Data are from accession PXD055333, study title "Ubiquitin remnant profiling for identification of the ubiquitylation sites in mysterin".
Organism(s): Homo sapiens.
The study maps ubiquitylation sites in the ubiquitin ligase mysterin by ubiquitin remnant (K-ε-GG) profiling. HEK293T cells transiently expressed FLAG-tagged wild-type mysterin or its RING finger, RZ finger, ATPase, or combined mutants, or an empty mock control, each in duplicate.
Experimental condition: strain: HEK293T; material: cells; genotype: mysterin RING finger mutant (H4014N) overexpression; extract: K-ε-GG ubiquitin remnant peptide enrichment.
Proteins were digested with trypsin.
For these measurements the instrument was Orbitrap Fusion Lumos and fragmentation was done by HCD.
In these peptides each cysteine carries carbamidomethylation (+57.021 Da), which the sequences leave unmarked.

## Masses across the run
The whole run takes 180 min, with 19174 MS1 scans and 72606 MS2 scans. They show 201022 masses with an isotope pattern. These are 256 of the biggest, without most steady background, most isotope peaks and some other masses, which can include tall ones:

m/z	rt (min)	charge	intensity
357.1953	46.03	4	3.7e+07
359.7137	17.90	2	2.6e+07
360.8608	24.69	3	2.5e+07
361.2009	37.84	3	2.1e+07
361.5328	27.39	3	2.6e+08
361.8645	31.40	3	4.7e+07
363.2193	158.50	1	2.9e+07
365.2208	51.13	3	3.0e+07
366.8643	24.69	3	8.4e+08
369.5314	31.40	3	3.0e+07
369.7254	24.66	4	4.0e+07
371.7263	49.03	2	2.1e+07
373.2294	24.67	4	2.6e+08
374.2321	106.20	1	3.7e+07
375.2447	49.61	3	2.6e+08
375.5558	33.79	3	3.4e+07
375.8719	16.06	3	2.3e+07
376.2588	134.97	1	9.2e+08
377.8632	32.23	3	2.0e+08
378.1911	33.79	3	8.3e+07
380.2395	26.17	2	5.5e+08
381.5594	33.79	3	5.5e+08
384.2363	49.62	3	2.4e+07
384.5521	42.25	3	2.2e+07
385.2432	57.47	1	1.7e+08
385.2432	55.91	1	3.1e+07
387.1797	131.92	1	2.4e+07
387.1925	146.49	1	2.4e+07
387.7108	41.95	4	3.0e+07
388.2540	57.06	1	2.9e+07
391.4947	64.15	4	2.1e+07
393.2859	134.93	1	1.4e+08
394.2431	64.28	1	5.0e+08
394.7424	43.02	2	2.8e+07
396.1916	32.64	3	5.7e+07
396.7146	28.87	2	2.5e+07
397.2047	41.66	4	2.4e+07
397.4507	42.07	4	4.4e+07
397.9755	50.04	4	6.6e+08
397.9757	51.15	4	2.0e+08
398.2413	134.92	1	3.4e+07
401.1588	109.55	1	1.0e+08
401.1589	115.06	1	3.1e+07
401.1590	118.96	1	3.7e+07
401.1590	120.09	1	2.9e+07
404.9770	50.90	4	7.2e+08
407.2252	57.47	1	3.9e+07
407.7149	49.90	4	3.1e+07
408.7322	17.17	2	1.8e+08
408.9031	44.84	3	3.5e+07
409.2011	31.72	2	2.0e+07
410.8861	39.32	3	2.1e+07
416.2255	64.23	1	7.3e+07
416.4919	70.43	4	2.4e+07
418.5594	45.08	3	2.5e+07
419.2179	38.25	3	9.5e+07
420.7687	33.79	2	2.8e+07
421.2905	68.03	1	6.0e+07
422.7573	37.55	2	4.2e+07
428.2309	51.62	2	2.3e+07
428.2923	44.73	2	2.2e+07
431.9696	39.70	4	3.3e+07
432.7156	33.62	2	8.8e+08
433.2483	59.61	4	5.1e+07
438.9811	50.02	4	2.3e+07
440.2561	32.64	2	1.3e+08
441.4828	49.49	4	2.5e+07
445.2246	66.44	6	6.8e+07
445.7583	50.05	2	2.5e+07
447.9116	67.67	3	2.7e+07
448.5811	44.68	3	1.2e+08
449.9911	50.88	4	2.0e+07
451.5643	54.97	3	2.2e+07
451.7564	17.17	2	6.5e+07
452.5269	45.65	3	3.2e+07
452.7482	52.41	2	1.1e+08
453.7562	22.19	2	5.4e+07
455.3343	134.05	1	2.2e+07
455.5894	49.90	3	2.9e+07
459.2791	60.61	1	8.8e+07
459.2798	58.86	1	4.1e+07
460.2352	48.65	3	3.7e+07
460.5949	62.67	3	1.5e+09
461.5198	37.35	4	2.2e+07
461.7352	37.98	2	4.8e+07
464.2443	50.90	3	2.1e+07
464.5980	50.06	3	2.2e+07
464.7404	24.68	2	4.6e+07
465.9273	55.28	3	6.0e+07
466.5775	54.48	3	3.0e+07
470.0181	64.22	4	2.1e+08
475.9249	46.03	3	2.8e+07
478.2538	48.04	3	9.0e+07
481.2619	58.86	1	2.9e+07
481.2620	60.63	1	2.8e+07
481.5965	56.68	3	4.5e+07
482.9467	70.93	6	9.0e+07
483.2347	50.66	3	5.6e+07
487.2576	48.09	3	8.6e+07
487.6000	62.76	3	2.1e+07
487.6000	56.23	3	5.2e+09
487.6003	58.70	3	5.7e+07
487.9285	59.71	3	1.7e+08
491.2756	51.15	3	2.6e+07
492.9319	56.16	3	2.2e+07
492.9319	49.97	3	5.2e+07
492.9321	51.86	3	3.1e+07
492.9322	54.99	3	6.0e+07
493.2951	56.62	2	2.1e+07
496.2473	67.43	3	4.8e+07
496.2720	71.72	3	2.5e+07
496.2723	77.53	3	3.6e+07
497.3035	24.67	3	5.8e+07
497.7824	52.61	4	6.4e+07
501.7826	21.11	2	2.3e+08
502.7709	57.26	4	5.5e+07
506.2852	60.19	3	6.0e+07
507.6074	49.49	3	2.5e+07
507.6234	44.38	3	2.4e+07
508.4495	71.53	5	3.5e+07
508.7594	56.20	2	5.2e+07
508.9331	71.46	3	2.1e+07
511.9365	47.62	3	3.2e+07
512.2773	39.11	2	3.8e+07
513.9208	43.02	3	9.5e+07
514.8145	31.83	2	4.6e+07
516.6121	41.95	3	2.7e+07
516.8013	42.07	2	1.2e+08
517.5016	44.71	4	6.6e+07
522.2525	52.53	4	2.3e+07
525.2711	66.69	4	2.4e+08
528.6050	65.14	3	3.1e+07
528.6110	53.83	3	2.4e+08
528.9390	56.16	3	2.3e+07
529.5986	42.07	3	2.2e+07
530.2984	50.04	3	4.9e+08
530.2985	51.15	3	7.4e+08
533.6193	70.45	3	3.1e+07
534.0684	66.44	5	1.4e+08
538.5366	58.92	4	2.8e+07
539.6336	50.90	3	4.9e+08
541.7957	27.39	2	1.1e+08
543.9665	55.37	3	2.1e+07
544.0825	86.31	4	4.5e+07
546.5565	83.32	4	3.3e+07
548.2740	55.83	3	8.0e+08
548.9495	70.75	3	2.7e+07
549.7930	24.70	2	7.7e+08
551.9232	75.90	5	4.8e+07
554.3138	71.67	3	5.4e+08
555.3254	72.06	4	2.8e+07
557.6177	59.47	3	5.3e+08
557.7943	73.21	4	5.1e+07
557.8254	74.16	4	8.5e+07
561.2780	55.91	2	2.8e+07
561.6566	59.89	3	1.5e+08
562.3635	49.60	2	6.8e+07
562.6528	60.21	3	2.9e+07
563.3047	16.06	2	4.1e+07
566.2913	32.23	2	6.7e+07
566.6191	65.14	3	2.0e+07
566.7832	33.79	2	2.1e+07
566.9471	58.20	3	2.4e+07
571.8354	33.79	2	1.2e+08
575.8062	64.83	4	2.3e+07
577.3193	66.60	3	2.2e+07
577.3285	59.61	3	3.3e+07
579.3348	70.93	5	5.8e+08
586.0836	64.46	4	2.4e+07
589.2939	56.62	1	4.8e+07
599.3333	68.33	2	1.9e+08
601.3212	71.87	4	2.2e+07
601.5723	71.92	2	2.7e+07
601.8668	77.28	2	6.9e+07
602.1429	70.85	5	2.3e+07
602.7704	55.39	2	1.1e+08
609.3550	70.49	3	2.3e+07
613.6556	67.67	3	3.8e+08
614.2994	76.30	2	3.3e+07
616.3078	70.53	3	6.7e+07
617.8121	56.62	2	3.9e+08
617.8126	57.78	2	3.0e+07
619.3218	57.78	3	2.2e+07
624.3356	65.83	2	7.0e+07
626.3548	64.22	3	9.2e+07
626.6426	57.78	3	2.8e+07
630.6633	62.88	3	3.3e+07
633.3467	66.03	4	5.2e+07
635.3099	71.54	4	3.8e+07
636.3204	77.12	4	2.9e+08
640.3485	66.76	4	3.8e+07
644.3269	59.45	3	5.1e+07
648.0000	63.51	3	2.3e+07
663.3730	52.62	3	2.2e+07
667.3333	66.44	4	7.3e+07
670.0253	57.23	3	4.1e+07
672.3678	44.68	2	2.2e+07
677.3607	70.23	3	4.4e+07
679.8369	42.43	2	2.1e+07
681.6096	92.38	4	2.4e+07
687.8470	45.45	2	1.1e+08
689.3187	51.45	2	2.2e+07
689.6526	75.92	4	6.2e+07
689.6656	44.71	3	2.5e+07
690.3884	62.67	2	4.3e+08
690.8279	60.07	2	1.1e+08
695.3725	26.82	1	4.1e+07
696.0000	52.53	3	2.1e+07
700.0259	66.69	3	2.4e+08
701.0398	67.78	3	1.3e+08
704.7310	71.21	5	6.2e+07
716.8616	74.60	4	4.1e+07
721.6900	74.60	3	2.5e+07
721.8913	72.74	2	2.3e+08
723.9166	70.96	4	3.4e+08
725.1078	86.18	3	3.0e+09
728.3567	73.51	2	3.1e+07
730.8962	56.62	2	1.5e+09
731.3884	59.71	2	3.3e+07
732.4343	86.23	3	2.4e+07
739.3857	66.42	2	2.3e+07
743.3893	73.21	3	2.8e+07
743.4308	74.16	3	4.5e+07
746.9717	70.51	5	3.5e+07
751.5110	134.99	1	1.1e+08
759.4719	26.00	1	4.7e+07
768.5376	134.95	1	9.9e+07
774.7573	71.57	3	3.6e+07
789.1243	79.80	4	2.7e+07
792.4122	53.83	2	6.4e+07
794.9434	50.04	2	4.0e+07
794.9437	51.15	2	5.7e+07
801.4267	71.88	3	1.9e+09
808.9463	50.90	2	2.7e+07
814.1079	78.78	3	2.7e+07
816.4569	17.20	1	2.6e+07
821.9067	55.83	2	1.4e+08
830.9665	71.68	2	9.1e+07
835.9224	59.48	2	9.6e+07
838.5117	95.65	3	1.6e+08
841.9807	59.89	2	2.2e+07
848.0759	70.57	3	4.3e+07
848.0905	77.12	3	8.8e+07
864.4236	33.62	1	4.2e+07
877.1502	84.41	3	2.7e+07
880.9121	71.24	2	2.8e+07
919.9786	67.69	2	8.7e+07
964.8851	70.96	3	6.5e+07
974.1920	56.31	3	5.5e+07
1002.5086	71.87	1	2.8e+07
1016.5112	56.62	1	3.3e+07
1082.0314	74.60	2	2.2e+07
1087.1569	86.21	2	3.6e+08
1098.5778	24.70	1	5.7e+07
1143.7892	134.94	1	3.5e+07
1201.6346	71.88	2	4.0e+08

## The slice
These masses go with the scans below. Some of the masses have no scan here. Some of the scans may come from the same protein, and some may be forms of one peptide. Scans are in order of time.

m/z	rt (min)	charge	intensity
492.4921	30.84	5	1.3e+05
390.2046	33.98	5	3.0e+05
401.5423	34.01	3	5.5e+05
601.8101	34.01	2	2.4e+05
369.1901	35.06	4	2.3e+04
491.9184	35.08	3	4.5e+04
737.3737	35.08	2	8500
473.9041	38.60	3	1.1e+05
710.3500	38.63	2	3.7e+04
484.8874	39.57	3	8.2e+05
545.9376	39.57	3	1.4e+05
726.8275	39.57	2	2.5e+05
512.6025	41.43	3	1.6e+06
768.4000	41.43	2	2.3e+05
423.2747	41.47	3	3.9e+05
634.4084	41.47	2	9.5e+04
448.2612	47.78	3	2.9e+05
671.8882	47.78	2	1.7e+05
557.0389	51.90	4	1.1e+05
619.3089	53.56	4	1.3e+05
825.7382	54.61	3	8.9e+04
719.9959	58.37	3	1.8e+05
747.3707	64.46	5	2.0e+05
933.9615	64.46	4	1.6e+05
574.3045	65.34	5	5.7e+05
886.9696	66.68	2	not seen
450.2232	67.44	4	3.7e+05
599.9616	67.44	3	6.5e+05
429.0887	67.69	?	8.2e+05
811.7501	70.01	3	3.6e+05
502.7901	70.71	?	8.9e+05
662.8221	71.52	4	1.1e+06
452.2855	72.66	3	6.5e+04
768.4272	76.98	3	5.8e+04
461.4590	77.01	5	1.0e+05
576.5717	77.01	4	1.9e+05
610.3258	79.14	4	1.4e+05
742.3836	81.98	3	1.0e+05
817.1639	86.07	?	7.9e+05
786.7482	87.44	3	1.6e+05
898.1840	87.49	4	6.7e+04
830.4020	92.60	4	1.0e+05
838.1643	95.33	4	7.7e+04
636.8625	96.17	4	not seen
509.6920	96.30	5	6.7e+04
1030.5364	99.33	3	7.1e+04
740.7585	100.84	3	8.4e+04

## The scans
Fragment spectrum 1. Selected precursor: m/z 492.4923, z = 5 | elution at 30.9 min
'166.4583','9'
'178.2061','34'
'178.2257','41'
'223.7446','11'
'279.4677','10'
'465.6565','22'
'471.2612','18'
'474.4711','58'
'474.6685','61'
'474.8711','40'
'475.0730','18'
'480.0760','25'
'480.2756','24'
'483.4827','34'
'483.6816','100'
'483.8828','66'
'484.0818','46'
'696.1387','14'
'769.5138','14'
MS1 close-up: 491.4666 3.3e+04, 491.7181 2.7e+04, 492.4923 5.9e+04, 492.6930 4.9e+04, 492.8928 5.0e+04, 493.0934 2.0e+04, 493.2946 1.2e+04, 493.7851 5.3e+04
Fragment annotation: none made
Top candidate: no confident match

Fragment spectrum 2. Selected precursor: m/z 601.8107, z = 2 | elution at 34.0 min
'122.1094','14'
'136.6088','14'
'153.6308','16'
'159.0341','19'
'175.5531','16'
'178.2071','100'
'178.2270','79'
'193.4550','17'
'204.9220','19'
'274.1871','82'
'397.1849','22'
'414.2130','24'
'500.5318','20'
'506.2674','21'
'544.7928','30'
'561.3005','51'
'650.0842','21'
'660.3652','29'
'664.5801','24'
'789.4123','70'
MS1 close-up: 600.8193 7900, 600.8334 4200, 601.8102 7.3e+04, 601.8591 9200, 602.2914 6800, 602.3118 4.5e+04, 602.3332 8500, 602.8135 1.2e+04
Fragment annotation:
274.1871,y2
397.1849,b3-17
414.2130,b3
544.7928,y9^2
561.3005,y5
660.3652,y6
789.4123,y7
Top candidate: NGK(gg)EVATDVR
Match confidence: 0.99
Other possibilities: n/a

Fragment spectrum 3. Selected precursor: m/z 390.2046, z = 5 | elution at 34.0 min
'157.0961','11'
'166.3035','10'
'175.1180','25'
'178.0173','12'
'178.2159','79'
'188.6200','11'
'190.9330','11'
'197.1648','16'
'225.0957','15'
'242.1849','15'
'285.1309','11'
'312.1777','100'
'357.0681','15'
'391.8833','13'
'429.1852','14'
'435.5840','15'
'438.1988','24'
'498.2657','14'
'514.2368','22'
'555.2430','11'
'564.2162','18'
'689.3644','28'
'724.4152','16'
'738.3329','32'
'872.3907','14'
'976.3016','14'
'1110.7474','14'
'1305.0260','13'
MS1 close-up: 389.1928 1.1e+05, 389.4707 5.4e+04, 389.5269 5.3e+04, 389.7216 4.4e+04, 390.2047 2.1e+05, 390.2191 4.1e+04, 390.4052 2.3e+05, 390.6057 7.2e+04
Fragment annotation:
175.1180,y1
242.1849,b2
312.1777,y2
429.1852,y7-18^2
438.1988,y7^2
498.2657,PK(gg)GT internal
514.2368,y4
555.2430,y9^2
738.3329,y6
Top candidate: KLPK(gg)GTVSFHSHSDHR
Match confidence: 0.65
Other possibilities: K(gg)LPKGTVSFHSHSDHR (prob. 0.20)
These differ only in where the modification sits.

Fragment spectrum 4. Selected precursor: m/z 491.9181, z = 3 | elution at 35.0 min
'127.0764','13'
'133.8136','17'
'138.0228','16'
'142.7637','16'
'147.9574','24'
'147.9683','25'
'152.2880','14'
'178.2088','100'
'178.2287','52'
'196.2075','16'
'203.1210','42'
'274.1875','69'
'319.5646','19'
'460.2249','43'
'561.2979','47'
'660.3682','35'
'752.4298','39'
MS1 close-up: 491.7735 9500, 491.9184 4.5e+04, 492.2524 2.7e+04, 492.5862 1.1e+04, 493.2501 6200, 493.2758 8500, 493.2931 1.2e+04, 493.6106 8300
Relative to scan 2, this peptide measures about 271.13 Da heavier. The peaks in common include that scan's y2, y5 and y6.
Fragment annotation:
274.1875,y2
561.2979,y5
660.3682,y6
Top candidate: DRNGK(gg)EVATDVR
Match confidence: 0.90
Other possibilities: n/a

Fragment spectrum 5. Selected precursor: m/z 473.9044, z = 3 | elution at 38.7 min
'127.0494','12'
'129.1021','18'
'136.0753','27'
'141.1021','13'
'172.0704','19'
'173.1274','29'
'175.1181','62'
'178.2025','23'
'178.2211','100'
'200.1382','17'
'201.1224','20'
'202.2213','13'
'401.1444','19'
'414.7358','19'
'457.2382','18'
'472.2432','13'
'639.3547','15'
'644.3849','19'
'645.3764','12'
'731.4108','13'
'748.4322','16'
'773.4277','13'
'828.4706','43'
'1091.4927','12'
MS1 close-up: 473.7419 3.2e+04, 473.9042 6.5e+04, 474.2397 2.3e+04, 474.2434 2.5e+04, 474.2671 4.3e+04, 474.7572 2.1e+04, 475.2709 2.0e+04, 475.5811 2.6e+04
Fragment annotation:
136.0753,imm. Y
172.0704,b2
175.1181,y1
414.7358,y6^2
644.3849,y4
731.4108,y5
828.4706,y6
Top candidate: GNEYQPSNIK(gg)R
Match confidence: 0.99
Other possibilities: n/a

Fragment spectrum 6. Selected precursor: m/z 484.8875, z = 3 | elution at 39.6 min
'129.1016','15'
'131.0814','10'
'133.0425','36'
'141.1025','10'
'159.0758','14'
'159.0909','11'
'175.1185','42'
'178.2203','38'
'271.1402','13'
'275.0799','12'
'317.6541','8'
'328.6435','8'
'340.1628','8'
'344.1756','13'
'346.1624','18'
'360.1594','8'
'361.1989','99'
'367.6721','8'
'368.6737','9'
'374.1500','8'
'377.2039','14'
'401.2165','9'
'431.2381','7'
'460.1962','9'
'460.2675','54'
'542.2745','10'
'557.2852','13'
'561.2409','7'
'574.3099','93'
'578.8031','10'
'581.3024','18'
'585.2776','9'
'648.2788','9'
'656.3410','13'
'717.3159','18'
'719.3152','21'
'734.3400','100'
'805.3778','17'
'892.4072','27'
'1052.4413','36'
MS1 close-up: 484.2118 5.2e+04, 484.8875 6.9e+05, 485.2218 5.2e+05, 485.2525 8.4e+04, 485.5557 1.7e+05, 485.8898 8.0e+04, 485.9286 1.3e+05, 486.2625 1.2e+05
Fragment annotation:
131.0814,a2
133.0425,imm. C(cam)
159.0758,b2
159.0909,imm. W
175.1185,y1
275.0799,CN internal
344.1756,y2-17
360.1594,b6^2
361.1989,y2
367.6721,y5^2
374.1500,CNV internal
401.2165,b3
460.1962,GK(gg)C internal
460.2675,y3
557.2852,y4-17
561.2409,b4
574.3099,y4
648.2788,b5
717.3159,y5-17
719.3152,b6
734.3400,y5
805.3778,y6
892.4072,y7
1052.4413,y8
Top candidate: TGK(gg)CSACNVWR
Match confidence: 0.99
Other possibilities: n/a

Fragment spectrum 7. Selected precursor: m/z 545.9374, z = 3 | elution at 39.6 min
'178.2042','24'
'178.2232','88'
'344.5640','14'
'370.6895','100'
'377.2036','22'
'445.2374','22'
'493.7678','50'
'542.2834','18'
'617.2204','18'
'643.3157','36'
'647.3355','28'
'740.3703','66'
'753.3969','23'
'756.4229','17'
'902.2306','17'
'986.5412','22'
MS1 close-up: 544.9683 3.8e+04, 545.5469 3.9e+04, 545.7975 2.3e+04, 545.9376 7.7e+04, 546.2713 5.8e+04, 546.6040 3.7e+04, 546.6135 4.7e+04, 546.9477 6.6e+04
Fragment annotation:
445.2374,y4
493.7678,y8^2
542.2834,y9-17^2
647.3355,y6
986.5412,y8
Top candidate: EATFSNPK(gg)TTSPNK
Match confidence: 0.60
Other possibilities: n/a

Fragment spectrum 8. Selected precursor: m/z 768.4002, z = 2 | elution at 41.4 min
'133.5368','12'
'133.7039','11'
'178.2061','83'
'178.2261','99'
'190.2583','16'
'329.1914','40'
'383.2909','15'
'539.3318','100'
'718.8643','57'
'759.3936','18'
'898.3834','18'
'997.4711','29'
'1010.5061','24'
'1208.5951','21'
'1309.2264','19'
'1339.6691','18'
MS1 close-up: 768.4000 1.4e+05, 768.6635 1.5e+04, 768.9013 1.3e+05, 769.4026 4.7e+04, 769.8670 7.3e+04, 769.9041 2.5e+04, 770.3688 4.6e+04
Fragment annotation:
329.1914,y3
539.3318,y5
718.8643,y12^2
759.3936,prec-18^2
997.4711,b8
1010.5061,y9
1339.6691,y11
Top candidate: VPSK(gg)NQNDPLPGR
Match confidence: 0.90
Other possibilities: n/a

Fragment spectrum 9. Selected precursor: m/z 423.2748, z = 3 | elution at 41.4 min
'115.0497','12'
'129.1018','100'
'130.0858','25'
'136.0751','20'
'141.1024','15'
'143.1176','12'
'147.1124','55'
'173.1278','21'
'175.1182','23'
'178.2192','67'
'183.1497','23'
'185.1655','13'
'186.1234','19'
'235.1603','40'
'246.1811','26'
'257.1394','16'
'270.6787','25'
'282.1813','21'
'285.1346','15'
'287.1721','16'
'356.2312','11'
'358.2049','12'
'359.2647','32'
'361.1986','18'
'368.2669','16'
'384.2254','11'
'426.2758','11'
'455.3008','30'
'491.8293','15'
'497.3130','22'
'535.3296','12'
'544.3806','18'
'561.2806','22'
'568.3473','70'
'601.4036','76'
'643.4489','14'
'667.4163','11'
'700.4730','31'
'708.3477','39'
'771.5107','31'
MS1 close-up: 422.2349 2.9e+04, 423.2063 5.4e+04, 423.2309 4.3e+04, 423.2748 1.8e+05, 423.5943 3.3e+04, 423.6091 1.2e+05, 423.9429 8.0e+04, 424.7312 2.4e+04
Fragment annotation:
129.1018,y1-18
130.0858,y1-17
147.1124,y1
246.1811,y2
282.1813,PIA internal
287.1721,b3
356.2312,a4
359.2647,y3
384.2254,b4
455.3008,VK(gg)L internal
497.3130,b5
568.3473,b6
601.4036,y4
667.4163,b7
700.4730,y5
771.5107,y6
Top candidate: TGKPIAVK(gg)LVK
Match confidence: 0.99
Other possibilities: n/a

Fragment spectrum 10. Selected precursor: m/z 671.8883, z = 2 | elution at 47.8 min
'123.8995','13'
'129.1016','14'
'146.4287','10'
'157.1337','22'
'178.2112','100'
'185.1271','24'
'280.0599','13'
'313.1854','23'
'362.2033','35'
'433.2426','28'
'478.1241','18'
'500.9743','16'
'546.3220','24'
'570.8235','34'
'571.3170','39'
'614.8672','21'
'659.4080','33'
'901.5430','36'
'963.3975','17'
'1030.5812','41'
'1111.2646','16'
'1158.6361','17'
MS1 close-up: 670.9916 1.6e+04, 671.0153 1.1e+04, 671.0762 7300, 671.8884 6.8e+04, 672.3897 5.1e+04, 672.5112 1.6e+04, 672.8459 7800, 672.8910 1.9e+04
Fragment annotation:
129.1016,y1-18
157.1337,a2
185.1271,b2
313.1854,b3
362.2033,y3
433.2426,y4
546.3220,y5
570.8235,y9-18^2
571.3170,y9-17^2
659.4080,y6
901.5430,y7
1030.5812,y8
1158.6361,y9
Top candidate: ALQEK(gg)LLASQK
Match confidence: 0.99
Other possibilities: n/a

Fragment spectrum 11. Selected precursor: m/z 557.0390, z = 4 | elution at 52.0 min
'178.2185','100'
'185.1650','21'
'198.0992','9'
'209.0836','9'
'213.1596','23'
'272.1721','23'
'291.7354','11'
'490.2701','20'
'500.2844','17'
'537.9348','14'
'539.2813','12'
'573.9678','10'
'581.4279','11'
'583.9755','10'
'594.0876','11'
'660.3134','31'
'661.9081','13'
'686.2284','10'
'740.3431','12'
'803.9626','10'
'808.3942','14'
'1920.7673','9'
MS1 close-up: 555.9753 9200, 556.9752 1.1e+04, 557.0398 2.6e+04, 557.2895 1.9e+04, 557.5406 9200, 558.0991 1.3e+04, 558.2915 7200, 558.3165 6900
Fragment annotation:
185.1650,a2
213.1596,b2
272.1721,y2
500.2844,y4
660.3134,y5
Top candidate: VLEPVRPK(gg)EASSSACDLPR
Match confidence: 0.60
Other possibilities: n/a

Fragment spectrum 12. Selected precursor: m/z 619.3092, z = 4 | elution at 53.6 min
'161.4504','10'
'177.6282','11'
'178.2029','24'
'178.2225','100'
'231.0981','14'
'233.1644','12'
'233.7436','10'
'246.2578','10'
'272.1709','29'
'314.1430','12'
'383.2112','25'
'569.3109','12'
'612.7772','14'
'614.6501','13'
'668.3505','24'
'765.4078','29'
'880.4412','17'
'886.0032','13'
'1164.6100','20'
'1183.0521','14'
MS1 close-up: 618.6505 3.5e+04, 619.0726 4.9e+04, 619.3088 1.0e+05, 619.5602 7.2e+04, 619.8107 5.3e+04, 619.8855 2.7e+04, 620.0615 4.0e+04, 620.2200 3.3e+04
Fragment annotation:
383.2112,y7^2
668.3505,y6
765.4078,y7
880.4412,y8
1164.6100,b10
Top candidate: VNK(gg)THSVNGITEEADPTIYSGK
Match confidence: 0.60
Other possibilities: n/a

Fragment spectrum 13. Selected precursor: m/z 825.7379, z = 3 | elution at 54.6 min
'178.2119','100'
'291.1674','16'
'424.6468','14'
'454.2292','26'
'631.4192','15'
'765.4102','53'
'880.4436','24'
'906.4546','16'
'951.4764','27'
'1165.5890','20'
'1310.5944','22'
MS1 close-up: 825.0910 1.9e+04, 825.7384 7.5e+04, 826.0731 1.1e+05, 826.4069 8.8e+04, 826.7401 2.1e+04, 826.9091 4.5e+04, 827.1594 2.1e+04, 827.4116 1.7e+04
Fragment annotation:
291.1674,y3
454.2292,y4
765.4102,y7
880.4436,y8
951.4764,y9
1165.5890,b10
1310.5944,y12
Top candidate: VNK(gg)THSVN(deam)GITEEADPTIYSGK
Match confidence: 0.75
Other possibilities: VN(deam)K(gg)THSVNGITEEADPTIYSGK (prob. 0.15)

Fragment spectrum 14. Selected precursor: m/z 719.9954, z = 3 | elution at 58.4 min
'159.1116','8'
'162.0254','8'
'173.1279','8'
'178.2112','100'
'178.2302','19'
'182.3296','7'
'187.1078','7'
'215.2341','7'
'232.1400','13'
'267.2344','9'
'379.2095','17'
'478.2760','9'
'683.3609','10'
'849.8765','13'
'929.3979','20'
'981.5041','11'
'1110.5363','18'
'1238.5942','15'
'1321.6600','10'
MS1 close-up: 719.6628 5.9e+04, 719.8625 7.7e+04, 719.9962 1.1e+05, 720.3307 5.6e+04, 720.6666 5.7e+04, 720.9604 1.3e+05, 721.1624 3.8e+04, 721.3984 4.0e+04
Fragment annotation:
159.1116,a2
187.1078,b2
232.1400,y2
379.2095,y3
478.2760,y4
929.3979,y14^2
1110.5363,y8
1238.5942,y9
Top candidate: VSICDENTQETCK(gg)VFGR with an M+1 precursor
Match confidence: 0.99
Other possibilities: n/a

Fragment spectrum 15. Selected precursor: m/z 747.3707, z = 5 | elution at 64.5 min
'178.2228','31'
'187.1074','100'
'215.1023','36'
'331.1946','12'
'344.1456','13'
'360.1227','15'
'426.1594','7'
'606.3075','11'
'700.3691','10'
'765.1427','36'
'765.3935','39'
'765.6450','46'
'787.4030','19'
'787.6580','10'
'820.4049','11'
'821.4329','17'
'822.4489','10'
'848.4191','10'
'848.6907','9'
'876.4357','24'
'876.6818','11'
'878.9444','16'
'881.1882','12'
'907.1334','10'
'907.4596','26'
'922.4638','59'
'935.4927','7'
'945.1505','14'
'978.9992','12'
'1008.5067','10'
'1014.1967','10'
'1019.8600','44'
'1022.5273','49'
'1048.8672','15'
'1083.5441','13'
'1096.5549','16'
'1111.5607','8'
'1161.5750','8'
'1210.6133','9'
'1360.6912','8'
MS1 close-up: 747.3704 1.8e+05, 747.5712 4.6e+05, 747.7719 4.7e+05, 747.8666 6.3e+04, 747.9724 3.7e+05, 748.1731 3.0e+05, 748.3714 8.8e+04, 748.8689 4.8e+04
Fragment annotation:
187.1074,a2
215.1023,b2
344.1456,b3
606.3075,y5
700.3691,y12^2
821.4329,y13^2
878.9444,y14^2
907.1334,y23^3
907.4596,y23^3 13C
922.4638,y15^2
978.9992,y16^2
1019.8600,y26^3
1022.5273,y17^2
1048.8672,y27^3
1111.5607,y29^3
Top candidate: DVEGSTSPQIGDKVEFSISDK(gg)QRPGQQVATCVR
Match confidence: 0.90
Other possibilities: n/a

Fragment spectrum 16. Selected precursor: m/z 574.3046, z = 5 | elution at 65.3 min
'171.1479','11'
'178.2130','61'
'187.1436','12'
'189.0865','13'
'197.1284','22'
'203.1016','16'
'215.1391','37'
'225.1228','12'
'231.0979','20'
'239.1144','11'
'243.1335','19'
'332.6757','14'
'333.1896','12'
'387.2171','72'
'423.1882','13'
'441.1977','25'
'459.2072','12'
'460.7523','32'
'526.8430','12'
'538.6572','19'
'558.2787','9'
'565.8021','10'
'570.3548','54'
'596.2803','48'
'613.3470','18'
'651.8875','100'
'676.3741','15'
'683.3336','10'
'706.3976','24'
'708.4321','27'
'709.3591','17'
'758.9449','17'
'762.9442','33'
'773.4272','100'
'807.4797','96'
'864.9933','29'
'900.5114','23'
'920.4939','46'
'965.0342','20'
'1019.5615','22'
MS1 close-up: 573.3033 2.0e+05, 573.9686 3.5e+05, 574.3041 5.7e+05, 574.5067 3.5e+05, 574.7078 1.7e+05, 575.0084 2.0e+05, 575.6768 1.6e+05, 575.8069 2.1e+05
Fragment annotation:
187.1436,IT-28 internal
197.1284,IT-18 internal
203.1016,TE-28 internal
215.1391,IT internal
231.0979,TE internal
239.1144,b2
526.8430,y8^2
538.6572,y13^3
570.3548,y9^2
596.2803,b6
651.8875,y10^2
708.4321,y11^2
709.3591,b7
807.4797,y13^2
864.9933,y14^2
900.5114,y15^2
965.0342,y16^2
Top candidate: THSVNGITEEADPTIYSGK(gg)VIRPLR
Match confidence: 0.99
Other possibilities: n/a

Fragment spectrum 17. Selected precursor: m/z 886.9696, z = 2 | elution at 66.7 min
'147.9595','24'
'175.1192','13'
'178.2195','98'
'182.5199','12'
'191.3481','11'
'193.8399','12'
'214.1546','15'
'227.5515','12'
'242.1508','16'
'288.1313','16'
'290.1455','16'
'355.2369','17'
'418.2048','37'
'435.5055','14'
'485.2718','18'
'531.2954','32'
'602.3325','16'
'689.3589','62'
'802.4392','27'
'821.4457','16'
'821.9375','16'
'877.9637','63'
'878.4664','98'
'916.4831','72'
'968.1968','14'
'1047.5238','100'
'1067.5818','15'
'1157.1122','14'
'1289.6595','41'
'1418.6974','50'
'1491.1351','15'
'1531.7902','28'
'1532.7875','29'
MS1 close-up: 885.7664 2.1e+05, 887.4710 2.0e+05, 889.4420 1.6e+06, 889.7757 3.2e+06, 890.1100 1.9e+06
Fragment annotation:
175.1192,y1
214.1546,a2
242.1508,b2
290.1455,y2
355.2369,b3
418.2048,y3
485.2718,IEK(gg) internal
531.2954,y4
602.3325,y5
689.3589,y6
802.4392,y7
877.9637,prec-18^2
878.4664,prec-17^2
916.4831,y8
1047.5238,y9
1289.6595,y10
1418.6974,y11
1531.7902,y12
1532.7875,y12 13C
Top candidate: QLIEK(gg)MNLSAIQDR
Match confidence: 0.99
Other possibilities: n/a

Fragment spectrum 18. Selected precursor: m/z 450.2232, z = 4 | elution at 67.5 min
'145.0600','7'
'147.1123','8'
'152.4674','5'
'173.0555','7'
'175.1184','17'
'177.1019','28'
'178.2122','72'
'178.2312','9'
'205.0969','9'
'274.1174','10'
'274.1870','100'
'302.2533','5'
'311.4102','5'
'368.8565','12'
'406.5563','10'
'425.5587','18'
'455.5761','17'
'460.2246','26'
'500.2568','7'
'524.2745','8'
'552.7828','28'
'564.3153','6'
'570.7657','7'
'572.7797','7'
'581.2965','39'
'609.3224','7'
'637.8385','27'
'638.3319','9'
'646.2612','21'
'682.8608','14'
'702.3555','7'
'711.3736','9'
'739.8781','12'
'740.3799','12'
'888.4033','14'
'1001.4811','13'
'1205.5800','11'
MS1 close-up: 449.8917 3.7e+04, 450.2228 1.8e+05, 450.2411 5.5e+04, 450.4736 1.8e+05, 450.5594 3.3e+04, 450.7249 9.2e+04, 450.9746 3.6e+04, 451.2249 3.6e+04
Fragment annotation:
145.0600,a2
173.0555,b2
175.1184,y1
177.1019,GF-28 internal
205.0969,GF internal
274.1870,y2
425.5587,y9^3
460.2246,y7^2
572.7797,y8-17^2
581.2965,y8^2
637.8385,y9^2
702.3555,y10-18^2
711.3736,y10^2
739.8781,y11^2
740.3799,y11^2 13C
Top candidate: DGFGFIK(gg)CVDRDVR
Match confidence: 0.99
Other possibilities: n/a

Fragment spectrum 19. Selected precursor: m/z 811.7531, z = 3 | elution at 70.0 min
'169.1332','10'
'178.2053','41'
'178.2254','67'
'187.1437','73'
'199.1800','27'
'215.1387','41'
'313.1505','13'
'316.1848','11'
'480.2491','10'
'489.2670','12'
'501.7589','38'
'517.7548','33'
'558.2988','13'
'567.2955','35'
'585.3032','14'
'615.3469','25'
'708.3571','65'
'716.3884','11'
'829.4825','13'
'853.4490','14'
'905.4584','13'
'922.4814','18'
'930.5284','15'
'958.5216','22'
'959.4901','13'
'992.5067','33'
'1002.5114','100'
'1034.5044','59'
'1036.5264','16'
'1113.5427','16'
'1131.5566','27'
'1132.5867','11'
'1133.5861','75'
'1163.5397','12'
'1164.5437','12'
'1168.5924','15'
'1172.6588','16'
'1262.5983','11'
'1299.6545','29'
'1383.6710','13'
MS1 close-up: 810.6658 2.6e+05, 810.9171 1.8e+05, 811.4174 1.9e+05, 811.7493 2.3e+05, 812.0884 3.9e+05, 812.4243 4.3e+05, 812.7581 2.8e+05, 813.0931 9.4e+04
Fragment annotation:
313.1505,PNT internal
558.2988,y10-18^2
567.2955,y10^2
708.3571,y6
853.4490,b7
905.4584,y8-17
922.4814,y8
1002.5114,y17-18^2
1036.5264,y9
1133.5861,y10
1299.6545,b11
1383.6710,y12
Top candidate: LPAEEK(gg)APVSYPNTLPESFTK with an M+1 precursor
Match confidence: 0.90
Other possibilities: n/a

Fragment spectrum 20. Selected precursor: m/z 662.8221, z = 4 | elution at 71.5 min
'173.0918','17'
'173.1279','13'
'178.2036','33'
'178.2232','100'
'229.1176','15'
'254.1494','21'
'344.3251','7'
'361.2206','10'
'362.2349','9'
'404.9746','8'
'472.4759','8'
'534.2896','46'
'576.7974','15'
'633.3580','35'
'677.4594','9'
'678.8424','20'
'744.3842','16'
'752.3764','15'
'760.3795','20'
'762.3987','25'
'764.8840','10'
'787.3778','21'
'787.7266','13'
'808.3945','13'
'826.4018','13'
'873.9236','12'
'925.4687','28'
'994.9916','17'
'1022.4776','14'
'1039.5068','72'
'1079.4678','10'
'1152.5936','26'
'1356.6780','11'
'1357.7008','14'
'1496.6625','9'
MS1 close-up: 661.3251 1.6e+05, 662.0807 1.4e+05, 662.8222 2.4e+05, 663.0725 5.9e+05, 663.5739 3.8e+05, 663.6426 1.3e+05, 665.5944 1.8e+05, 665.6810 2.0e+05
Fragment annotation:
173.0918,b2
229.1176,VE internal
254.1494,b3-18
362.2349,y3
534.2896,y5
576.7974,y10^2
633.3580,y6
678.8424,y12^2
744.3842,y7-18
752.3764,y13^2
762.3987,y7
873.9236,y15^2
925.4687,y8
994.9916,y16^2
1022.4776,y9-17
1039.5068,y9
1152.5936,y10
1356.6780,y12
1496.6625,b12
Top candidate: ATVECVK(gg)DQFGFINYEVGDSKK
Match confidence: 0.99
Other possibilities: n/a

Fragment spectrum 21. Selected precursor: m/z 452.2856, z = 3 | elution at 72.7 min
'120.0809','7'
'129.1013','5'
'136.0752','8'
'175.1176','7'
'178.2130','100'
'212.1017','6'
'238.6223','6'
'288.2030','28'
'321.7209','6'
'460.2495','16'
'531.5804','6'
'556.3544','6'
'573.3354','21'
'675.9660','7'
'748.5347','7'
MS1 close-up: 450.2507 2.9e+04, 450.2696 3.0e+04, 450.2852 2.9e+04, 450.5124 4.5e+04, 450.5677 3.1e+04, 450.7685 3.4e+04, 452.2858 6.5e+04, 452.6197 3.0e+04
Fragment annotation:
175.1176,y1
288.2030,y2
460.2495,y4
556.3544,b4
573.3354,y5
Top candidate: LSK(gg)LIILGDIR
Match confidence: 0.99
Other possibilities: n/a

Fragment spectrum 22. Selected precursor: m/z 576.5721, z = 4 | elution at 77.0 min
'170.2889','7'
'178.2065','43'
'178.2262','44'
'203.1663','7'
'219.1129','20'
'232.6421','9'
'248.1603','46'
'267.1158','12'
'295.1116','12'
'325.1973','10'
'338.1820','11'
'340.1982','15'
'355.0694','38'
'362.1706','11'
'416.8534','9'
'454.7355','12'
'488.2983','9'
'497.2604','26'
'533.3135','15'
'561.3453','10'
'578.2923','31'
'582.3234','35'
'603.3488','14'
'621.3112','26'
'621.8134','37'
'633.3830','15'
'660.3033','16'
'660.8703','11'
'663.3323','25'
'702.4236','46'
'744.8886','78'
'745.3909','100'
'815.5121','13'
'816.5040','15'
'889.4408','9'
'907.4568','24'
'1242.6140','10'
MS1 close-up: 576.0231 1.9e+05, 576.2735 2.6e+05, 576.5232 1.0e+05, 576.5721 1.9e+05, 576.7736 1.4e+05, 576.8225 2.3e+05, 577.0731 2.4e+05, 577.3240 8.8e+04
Fragment annotation:
248.1603,y2
362.1706,VDF internal
582.3234,IPK(gg)E internal
603.3488,b5
660.3033,PFGDKD internal
663.3323,y6
702.4236,b6
744.8886,y12^2
745.3909,y12^2 13C
815.5121,b7
889.4408,y8-18
907.4568,y8
Top candidate: IKVDFVIPK(gg)ELPFGDKDTK
Match confidence: 0.90
Other possibilities: n/a

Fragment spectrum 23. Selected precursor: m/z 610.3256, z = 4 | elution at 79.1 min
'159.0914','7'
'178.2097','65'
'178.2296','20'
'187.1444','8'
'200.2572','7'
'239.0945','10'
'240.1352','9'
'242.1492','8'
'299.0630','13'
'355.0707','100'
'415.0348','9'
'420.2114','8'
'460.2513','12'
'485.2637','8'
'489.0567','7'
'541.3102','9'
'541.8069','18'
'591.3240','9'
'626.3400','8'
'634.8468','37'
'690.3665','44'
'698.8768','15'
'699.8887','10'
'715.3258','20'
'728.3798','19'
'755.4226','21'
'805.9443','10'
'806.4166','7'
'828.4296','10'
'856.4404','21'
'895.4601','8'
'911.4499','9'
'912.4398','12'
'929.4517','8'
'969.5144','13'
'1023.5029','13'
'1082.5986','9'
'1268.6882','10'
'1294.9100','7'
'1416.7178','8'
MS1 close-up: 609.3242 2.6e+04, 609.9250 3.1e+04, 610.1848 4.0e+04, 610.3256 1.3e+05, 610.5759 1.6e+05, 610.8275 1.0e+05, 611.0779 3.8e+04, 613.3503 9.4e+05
Fragment annotation:
159.0914,imm. W
240.1352,b2-18
242.1492,LQ internal
420.2114,y6-17^2
485.2637,y7^2
541.3102,LQWL internal
541.8069,y8^2
591.3240,y4
626.3400,y9-17^2
634.8468,y9^2
690.3665,y10-17^2
698.8768,y10^2
715.3258,b6
728.3798,y5
755.4226,y11^2
805.9443,y12^2
856.4404,y6
911.4499,b8-18
912.4398,b8-17
929.4517,b8
969.5144,y7
1082.5986,y8
1268.6882,y9
Top candidate: EKDNIDITLQWLIQHSK(gg)SR
Match confidence: 0.99
Other possibilities: n/a

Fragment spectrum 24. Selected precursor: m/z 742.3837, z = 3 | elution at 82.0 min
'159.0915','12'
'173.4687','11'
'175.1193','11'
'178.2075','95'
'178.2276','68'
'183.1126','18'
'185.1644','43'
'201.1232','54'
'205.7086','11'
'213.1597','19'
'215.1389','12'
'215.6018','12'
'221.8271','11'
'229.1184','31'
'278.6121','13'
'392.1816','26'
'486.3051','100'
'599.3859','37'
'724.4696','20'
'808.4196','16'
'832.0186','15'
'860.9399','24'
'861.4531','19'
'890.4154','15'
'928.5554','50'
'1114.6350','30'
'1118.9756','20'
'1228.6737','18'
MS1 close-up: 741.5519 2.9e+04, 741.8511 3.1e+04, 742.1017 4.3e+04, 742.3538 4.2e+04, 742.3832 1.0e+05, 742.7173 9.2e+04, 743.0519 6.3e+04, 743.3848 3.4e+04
Fragment annotation:
159.0915,imm. W
175.1193,y1
201.1232,a2
215.1389,LT internal
229.1184,b2
392.1816,b3
486.3051,y4
599.3859,y5
808.4196,y13-18^2
860.9399,y14^2
928.5554,y7
1114.6350,y8
1228.6737,y9
Top candidate: EVYLSGSFNNWSK(gg)LPLTR
Match confidence: 0.99
Other possibilities: n/a

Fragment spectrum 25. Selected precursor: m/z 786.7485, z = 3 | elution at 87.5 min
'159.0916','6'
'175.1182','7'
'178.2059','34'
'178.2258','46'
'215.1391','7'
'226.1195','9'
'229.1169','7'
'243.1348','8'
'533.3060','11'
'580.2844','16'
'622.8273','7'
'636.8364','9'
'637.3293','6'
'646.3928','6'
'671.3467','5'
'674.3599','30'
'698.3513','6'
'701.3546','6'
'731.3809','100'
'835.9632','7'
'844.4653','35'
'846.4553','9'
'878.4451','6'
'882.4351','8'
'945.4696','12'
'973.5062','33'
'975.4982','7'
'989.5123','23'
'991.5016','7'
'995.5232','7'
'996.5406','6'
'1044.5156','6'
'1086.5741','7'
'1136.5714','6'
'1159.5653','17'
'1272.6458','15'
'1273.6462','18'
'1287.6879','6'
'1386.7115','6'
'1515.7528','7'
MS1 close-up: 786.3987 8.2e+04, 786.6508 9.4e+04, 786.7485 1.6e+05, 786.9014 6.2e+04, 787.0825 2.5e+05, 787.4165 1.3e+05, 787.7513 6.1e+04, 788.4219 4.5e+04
Fragment annotation:
175.1182,y1
215.1391,LE-28 internal
229.1169,EV internal
243.1348,LE internal
580.2844,b9^2
636.8364,b10^2
674.3599,y6
731.3809,y7
844.4653,y8
945.4696,b7
973.5062,y9
1159.5653,b9
1272.6458,b10
1273.6462,b10 13C
Top candidate: LPTK(gg)DFEVDLLEIGGSQNLR
Match confidence: 0.90
Other possibilities: n/a

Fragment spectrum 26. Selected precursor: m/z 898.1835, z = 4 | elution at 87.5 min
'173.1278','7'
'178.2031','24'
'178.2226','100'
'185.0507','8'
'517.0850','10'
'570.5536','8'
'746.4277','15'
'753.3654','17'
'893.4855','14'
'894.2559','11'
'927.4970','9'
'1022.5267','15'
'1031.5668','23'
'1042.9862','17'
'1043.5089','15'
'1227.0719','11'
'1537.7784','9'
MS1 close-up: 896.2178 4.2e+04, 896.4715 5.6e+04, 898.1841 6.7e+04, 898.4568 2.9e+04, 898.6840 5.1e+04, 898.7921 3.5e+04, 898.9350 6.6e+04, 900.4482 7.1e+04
Fragment annotation:
753.3654,y12^2
893.4855,y6
1022.5267,y7
Top candidate: EIFFHYSEFKGDLETLQPGDDVEFTIK(gg)DR
Match confidence: 0.60
Other possibilities: n/a

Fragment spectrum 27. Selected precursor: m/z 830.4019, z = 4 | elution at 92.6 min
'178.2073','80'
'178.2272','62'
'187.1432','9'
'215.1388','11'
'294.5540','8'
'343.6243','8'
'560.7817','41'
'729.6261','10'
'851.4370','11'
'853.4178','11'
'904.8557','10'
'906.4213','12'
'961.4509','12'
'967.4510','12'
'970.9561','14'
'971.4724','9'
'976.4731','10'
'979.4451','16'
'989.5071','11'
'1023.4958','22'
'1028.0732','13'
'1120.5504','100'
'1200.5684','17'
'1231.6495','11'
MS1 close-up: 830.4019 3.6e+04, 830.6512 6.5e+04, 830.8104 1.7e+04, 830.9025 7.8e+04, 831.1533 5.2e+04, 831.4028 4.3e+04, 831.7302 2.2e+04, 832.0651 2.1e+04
Fragment annotation:
215.1388,a2
560.7817,y10^2
851.4370,y7
906.4213,b7-18
970.9561,b15-17^2
979.4451,b15^2
1023.4958,y9
1120.5504,y10
Top candidate: EIFFHYSEFK(gg)GDLETLQPGDDVEFTIK
Match confidence: 0.60
Other possibilities: n/a

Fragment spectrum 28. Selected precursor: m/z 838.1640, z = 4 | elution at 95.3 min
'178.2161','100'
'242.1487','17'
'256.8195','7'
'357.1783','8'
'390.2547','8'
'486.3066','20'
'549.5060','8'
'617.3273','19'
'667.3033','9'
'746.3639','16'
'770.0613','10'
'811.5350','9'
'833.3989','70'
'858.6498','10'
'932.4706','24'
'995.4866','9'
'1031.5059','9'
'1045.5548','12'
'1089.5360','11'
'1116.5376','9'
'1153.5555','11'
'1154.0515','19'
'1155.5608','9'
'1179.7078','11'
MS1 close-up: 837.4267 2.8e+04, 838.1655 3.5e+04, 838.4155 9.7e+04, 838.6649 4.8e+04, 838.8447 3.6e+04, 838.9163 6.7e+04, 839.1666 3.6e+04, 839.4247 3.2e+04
Fragment annotation:
242.1487,b2
357.1783,b3
617.3273,y5
667.3033,b5
746.3639,y6
833.3989,y7
932.4706,y8
1045.5548,y9
Top candidate: LQDFYDSTAGK(gg)FNHPEIVQLVSELEAER
Match confidence: 0.90
Other possibilities: n/a

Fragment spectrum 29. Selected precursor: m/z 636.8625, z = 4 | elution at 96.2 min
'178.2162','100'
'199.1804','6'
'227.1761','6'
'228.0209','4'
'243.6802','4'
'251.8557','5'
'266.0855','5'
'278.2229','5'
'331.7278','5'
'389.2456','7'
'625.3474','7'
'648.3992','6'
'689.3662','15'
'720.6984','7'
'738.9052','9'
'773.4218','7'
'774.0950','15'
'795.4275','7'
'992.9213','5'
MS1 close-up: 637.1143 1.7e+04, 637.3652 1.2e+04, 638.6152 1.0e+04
Fragment annotation:
199.1804,a2
227.1761,b2
389.2456,y6^2
689.3662,y11^2
738.9052,y12^2
773.4218,y18^3
795.4275,y13^2
Top candidate: LIPFLEK(gg)LVELNEDVRPHIR
Match confidence: 0.90
Other possibilities: n/a

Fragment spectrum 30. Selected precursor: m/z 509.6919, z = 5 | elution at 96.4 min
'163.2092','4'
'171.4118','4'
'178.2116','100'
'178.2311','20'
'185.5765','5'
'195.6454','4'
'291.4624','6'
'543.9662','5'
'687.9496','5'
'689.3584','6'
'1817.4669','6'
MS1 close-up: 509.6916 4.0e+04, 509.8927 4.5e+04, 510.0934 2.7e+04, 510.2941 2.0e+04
Fragment annotation:
689.3584,y11^2
Top candidate: LIPFLEK(gg)LVELNEDVRPHIR
Match confidence: 0.60
Other possibilities: n/a

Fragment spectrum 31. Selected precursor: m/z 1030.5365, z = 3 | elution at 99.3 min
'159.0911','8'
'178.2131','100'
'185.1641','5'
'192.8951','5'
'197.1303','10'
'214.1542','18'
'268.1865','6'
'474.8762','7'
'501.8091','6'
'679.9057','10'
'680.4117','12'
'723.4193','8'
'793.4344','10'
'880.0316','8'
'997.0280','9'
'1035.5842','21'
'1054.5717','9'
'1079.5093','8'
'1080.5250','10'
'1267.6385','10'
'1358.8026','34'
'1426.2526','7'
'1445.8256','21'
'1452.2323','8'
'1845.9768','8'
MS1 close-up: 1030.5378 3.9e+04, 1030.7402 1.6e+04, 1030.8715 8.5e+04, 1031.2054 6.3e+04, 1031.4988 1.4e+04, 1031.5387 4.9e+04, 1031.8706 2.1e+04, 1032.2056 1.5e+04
Fragment annotation:
159.0911,imm. W
214.1542,a2
679.9057,y10^2
680.4117,y10^2 13C
723.4193,y11^2
793.4344,y6
997.0280,y16^2
1035.5842,y7
1079.5093,b9-18
1080.5250,b9-17
1267.6385,y21^2
1358.8026,y10
1445.8256,y11
1845.9768,y15
Top candidate: QIWQDNQALFGDEVSPLLK(gg)QYILEK
Match confidence: 0.90
Other possibilities: n/a

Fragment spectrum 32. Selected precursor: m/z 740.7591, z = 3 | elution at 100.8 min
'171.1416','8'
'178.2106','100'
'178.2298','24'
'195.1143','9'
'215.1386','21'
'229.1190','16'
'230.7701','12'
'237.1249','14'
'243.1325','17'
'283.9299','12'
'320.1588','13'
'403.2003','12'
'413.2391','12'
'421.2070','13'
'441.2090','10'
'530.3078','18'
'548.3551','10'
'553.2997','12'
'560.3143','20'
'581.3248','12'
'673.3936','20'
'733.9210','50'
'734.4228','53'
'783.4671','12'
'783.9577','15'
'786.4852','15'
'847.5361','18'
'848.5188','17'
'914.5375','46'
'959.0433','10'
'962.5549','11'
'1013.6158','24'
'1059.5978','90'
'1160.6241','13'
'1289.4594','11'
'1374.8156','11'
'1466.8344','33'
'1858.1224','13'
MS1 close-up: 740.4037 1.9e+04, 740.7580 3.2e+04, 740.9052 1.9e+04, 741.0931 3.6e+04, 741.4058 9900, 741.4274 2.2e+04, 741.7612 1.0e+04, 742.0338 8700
Fragment annotation:
215.1386,a2
243.1325,b2
413.2391,VEIA internal
553.2997,PENLV internal
560.3143,y5
673.3936,y6
733.9210,y14^2
734.4228,y14^2 13C
783.4671,y15^2
786.4852,y7
914.5375,y9
1013.6158,y10
1466.8344,y14
Top candidate: ELVEIAVPENLVGAILGK(gg)GGK
Match confidence: 0.50
Other possibilities: ELVEIAVPENLVGAILGKGGK(gg) (prob. 0.40)
These differ only in where the modification sits.

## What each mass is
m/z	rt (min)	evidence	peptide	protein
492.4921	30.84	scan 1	unknown	-
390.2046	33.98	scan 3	KLPK(gg)GTVSFHSHSDHR (site uncertain)	CSDE1
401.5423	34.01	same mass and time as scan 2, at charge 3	NGK(gg)EVATDVR	CSDE1
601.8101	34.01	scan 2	NGK(gg)EVATDVR	CSDE1
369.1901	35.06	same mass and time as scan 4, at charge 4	DRNGK(gg)EVATDVR	CSDE1
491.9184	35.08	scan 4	DRNGK(gg)EVATDVR	CSDE1
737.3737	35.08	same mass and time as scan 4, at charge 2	DRNGK(gg)EVATDVR	CSDE1
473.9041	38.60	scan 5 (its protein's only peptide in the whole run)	GNEYQPSNIK(gg)R	MRPL34 (rests on one peptide)
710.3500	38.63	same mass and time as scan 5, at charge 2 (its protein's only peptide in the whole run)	GNEYQPSNIK(gg)R	MRPL34 (rests on one peptide)
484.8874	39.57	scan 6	TGK(gg)CSACNVWR	CSDE1
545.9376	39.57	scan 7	EATFSNPK(gg)TTSPNK (uncertain)	CSDE1, if the peptide is right
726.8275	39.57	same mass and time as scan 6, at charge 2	TGK(gg)CSACNVWR	CSDE1
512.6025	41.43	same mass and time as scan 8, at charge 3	VPSK(gg)NQNDPLPGR	CSDE1
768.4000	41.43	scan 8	VPSK(gg)NQNDPLPGR	CSDE1
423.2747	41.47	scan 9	TGKPIAVK(gg)LVK	CSDE1
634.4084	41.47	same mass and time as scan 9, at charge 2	TGKPIAVK(gg)LVK	CSDE1
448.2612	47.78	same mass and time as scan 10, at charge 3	ALQEK(gg)LLASQK	USP25
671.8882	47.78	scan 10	ALQEK(gg)LLASQK	USP25
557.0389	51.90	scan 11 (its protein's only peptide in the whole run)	VLEPVRPK(gg)EASSSACDLPR (uncertain)	ADO, if the peptide is right (rests on one peptide)
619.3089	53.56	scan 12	VNK(gg)THSVNGITEEADPTIYSGK (uncertain)	CSDE1, if the peptide is right
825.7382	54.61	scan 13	VNK(gg)THSVN(deam)GITEEADPTIYSGK (uncertain)	CSDE1
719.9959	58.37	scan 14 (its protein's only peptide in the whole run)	VSICDENTQETCK(gg)VFGR with an M+1 precursor	HELB (rests on one peptide)
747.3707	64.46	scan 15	DVEGSTSPQIGDKVEFSISDK(gg)QRPGQQVATCVR	CSDE1
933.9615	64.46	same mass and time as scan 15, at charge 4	DVEGSTSPQIGDKVEFSISDK(gg)QRPGQQVATCVR	CSDE1
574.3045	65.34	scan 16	THSVNGITEEADPTIYSGK(gg)VIRPLR	CSDE1
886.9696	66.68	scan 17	QLIEK(gg)MNLSAIQDR	ARL8B
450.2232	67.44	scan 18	DGFGFIK(gg)CVDRDVR	CSDE1
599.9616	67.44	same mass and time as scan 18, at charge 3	DGFGFIK(gg)CVDRDVR	CSDE1
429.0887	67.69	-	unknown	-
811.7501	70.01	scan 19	LPAEEK(gg)APVSYPNTLPESFTK with an M+1 precursor	NELFB
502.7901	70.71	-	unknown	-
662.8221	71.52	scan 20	ATVECVK(gg)DQFGFINYEVGDSKK	CSDE1
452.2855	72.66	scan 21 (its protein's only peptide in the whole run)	LSK(gg)LIILGDIR	HELB (rests on one peptide)
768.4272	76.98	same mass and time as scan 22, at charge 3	IKVDFVIPK(gg)ELPFGDKDTK	CSDE1
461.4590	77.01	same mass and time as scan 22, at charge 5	IKVDFVIPK(gg)ELPFGDKDTK	CSDE1
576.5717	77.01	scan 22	IKVDFVIPK(gg)ELPFGDKDTK	CSDE1
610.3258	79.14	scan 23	EKDNIDITLQWLIQHSK(gg)SR	ARL8B (or a close relative)
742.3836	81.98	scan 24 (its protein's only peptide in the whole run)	EVYLSGSFNNWSK(gg)LPLTR	PRKAB1 (rests on one peptide)
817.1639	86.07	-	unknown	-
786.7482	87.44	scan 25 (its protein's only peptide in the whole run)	LPTK(gg)DFEVDLLEIGGSQNLR	ARL10 (rests on one peptide)
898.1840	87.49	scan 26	EIFFHYSEFKGDLETLQPGDDVEFTIK(gg)DR (uncertain)	CSDE1, if the peptide is right
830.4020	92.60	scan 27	EIFFHYSEFK(gg)GDLETLQPGDDVEFTIK (uncertain)	CSDE1, if the peptide is right
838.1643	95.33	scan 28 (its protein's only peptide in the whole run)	LQDFYDSTAGK(gg)FNHPEIVQLVSELEAER	HDDC2 (rests on one peptide)
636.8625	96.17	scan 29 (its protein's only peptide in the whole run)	LIPFLEK(gg)LVELNEDVRPHIR	CTDSPL2 (rests on one peptide)
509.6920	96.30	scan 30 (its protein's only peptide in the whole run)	LIPFLEK(gg)LVELNEDVRPHIR (uncertain)	CTDSPL2, if the peptide is right (rests on one peptide)
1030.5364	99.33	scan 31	QIWQDNQALFGDEVSPLLK(gg)QYILEK	NELFB
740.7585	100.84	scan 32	ELVEIAVPENLVGAILGK(gg)GGK (site uncertain)	NOVA2

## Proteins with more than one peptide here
- Scans 2, 3, 4, 6, 8, 9, 13, 15, 16, 18, 20 and 22: 12 peptides of Cold shock domain-containing protein E1 (CSDE1, O75534). These scans cover residues 79-89, 235-246, 274-305, 358-371, 412-427, 476-508, 579-606, 676-697 and 727-737 of its 798 residues. Scans 7, 12, 26 and 27 may belong here too.
- Scans 14 and 21: 2 peptides of DNA helicase B (HELB, Q8NG08). These scans cover residues 63-79 and 613-623 of its 1087 residues.
- Scans 17 and 23: 2 peptides of ADP-ribosylation factor-like protein 8B (ARL8B, Q9NVJ2). These scans cover residues 142-155 and 166-184 of its 186 residues. 1 of the peptides could also come from a close relative.
- Scans 19 and 31: 2 peptides of Negative elongation factor B (NELFB, Q8WX92). These scans cover residues 148-172 and 393-413 of its 580 residues.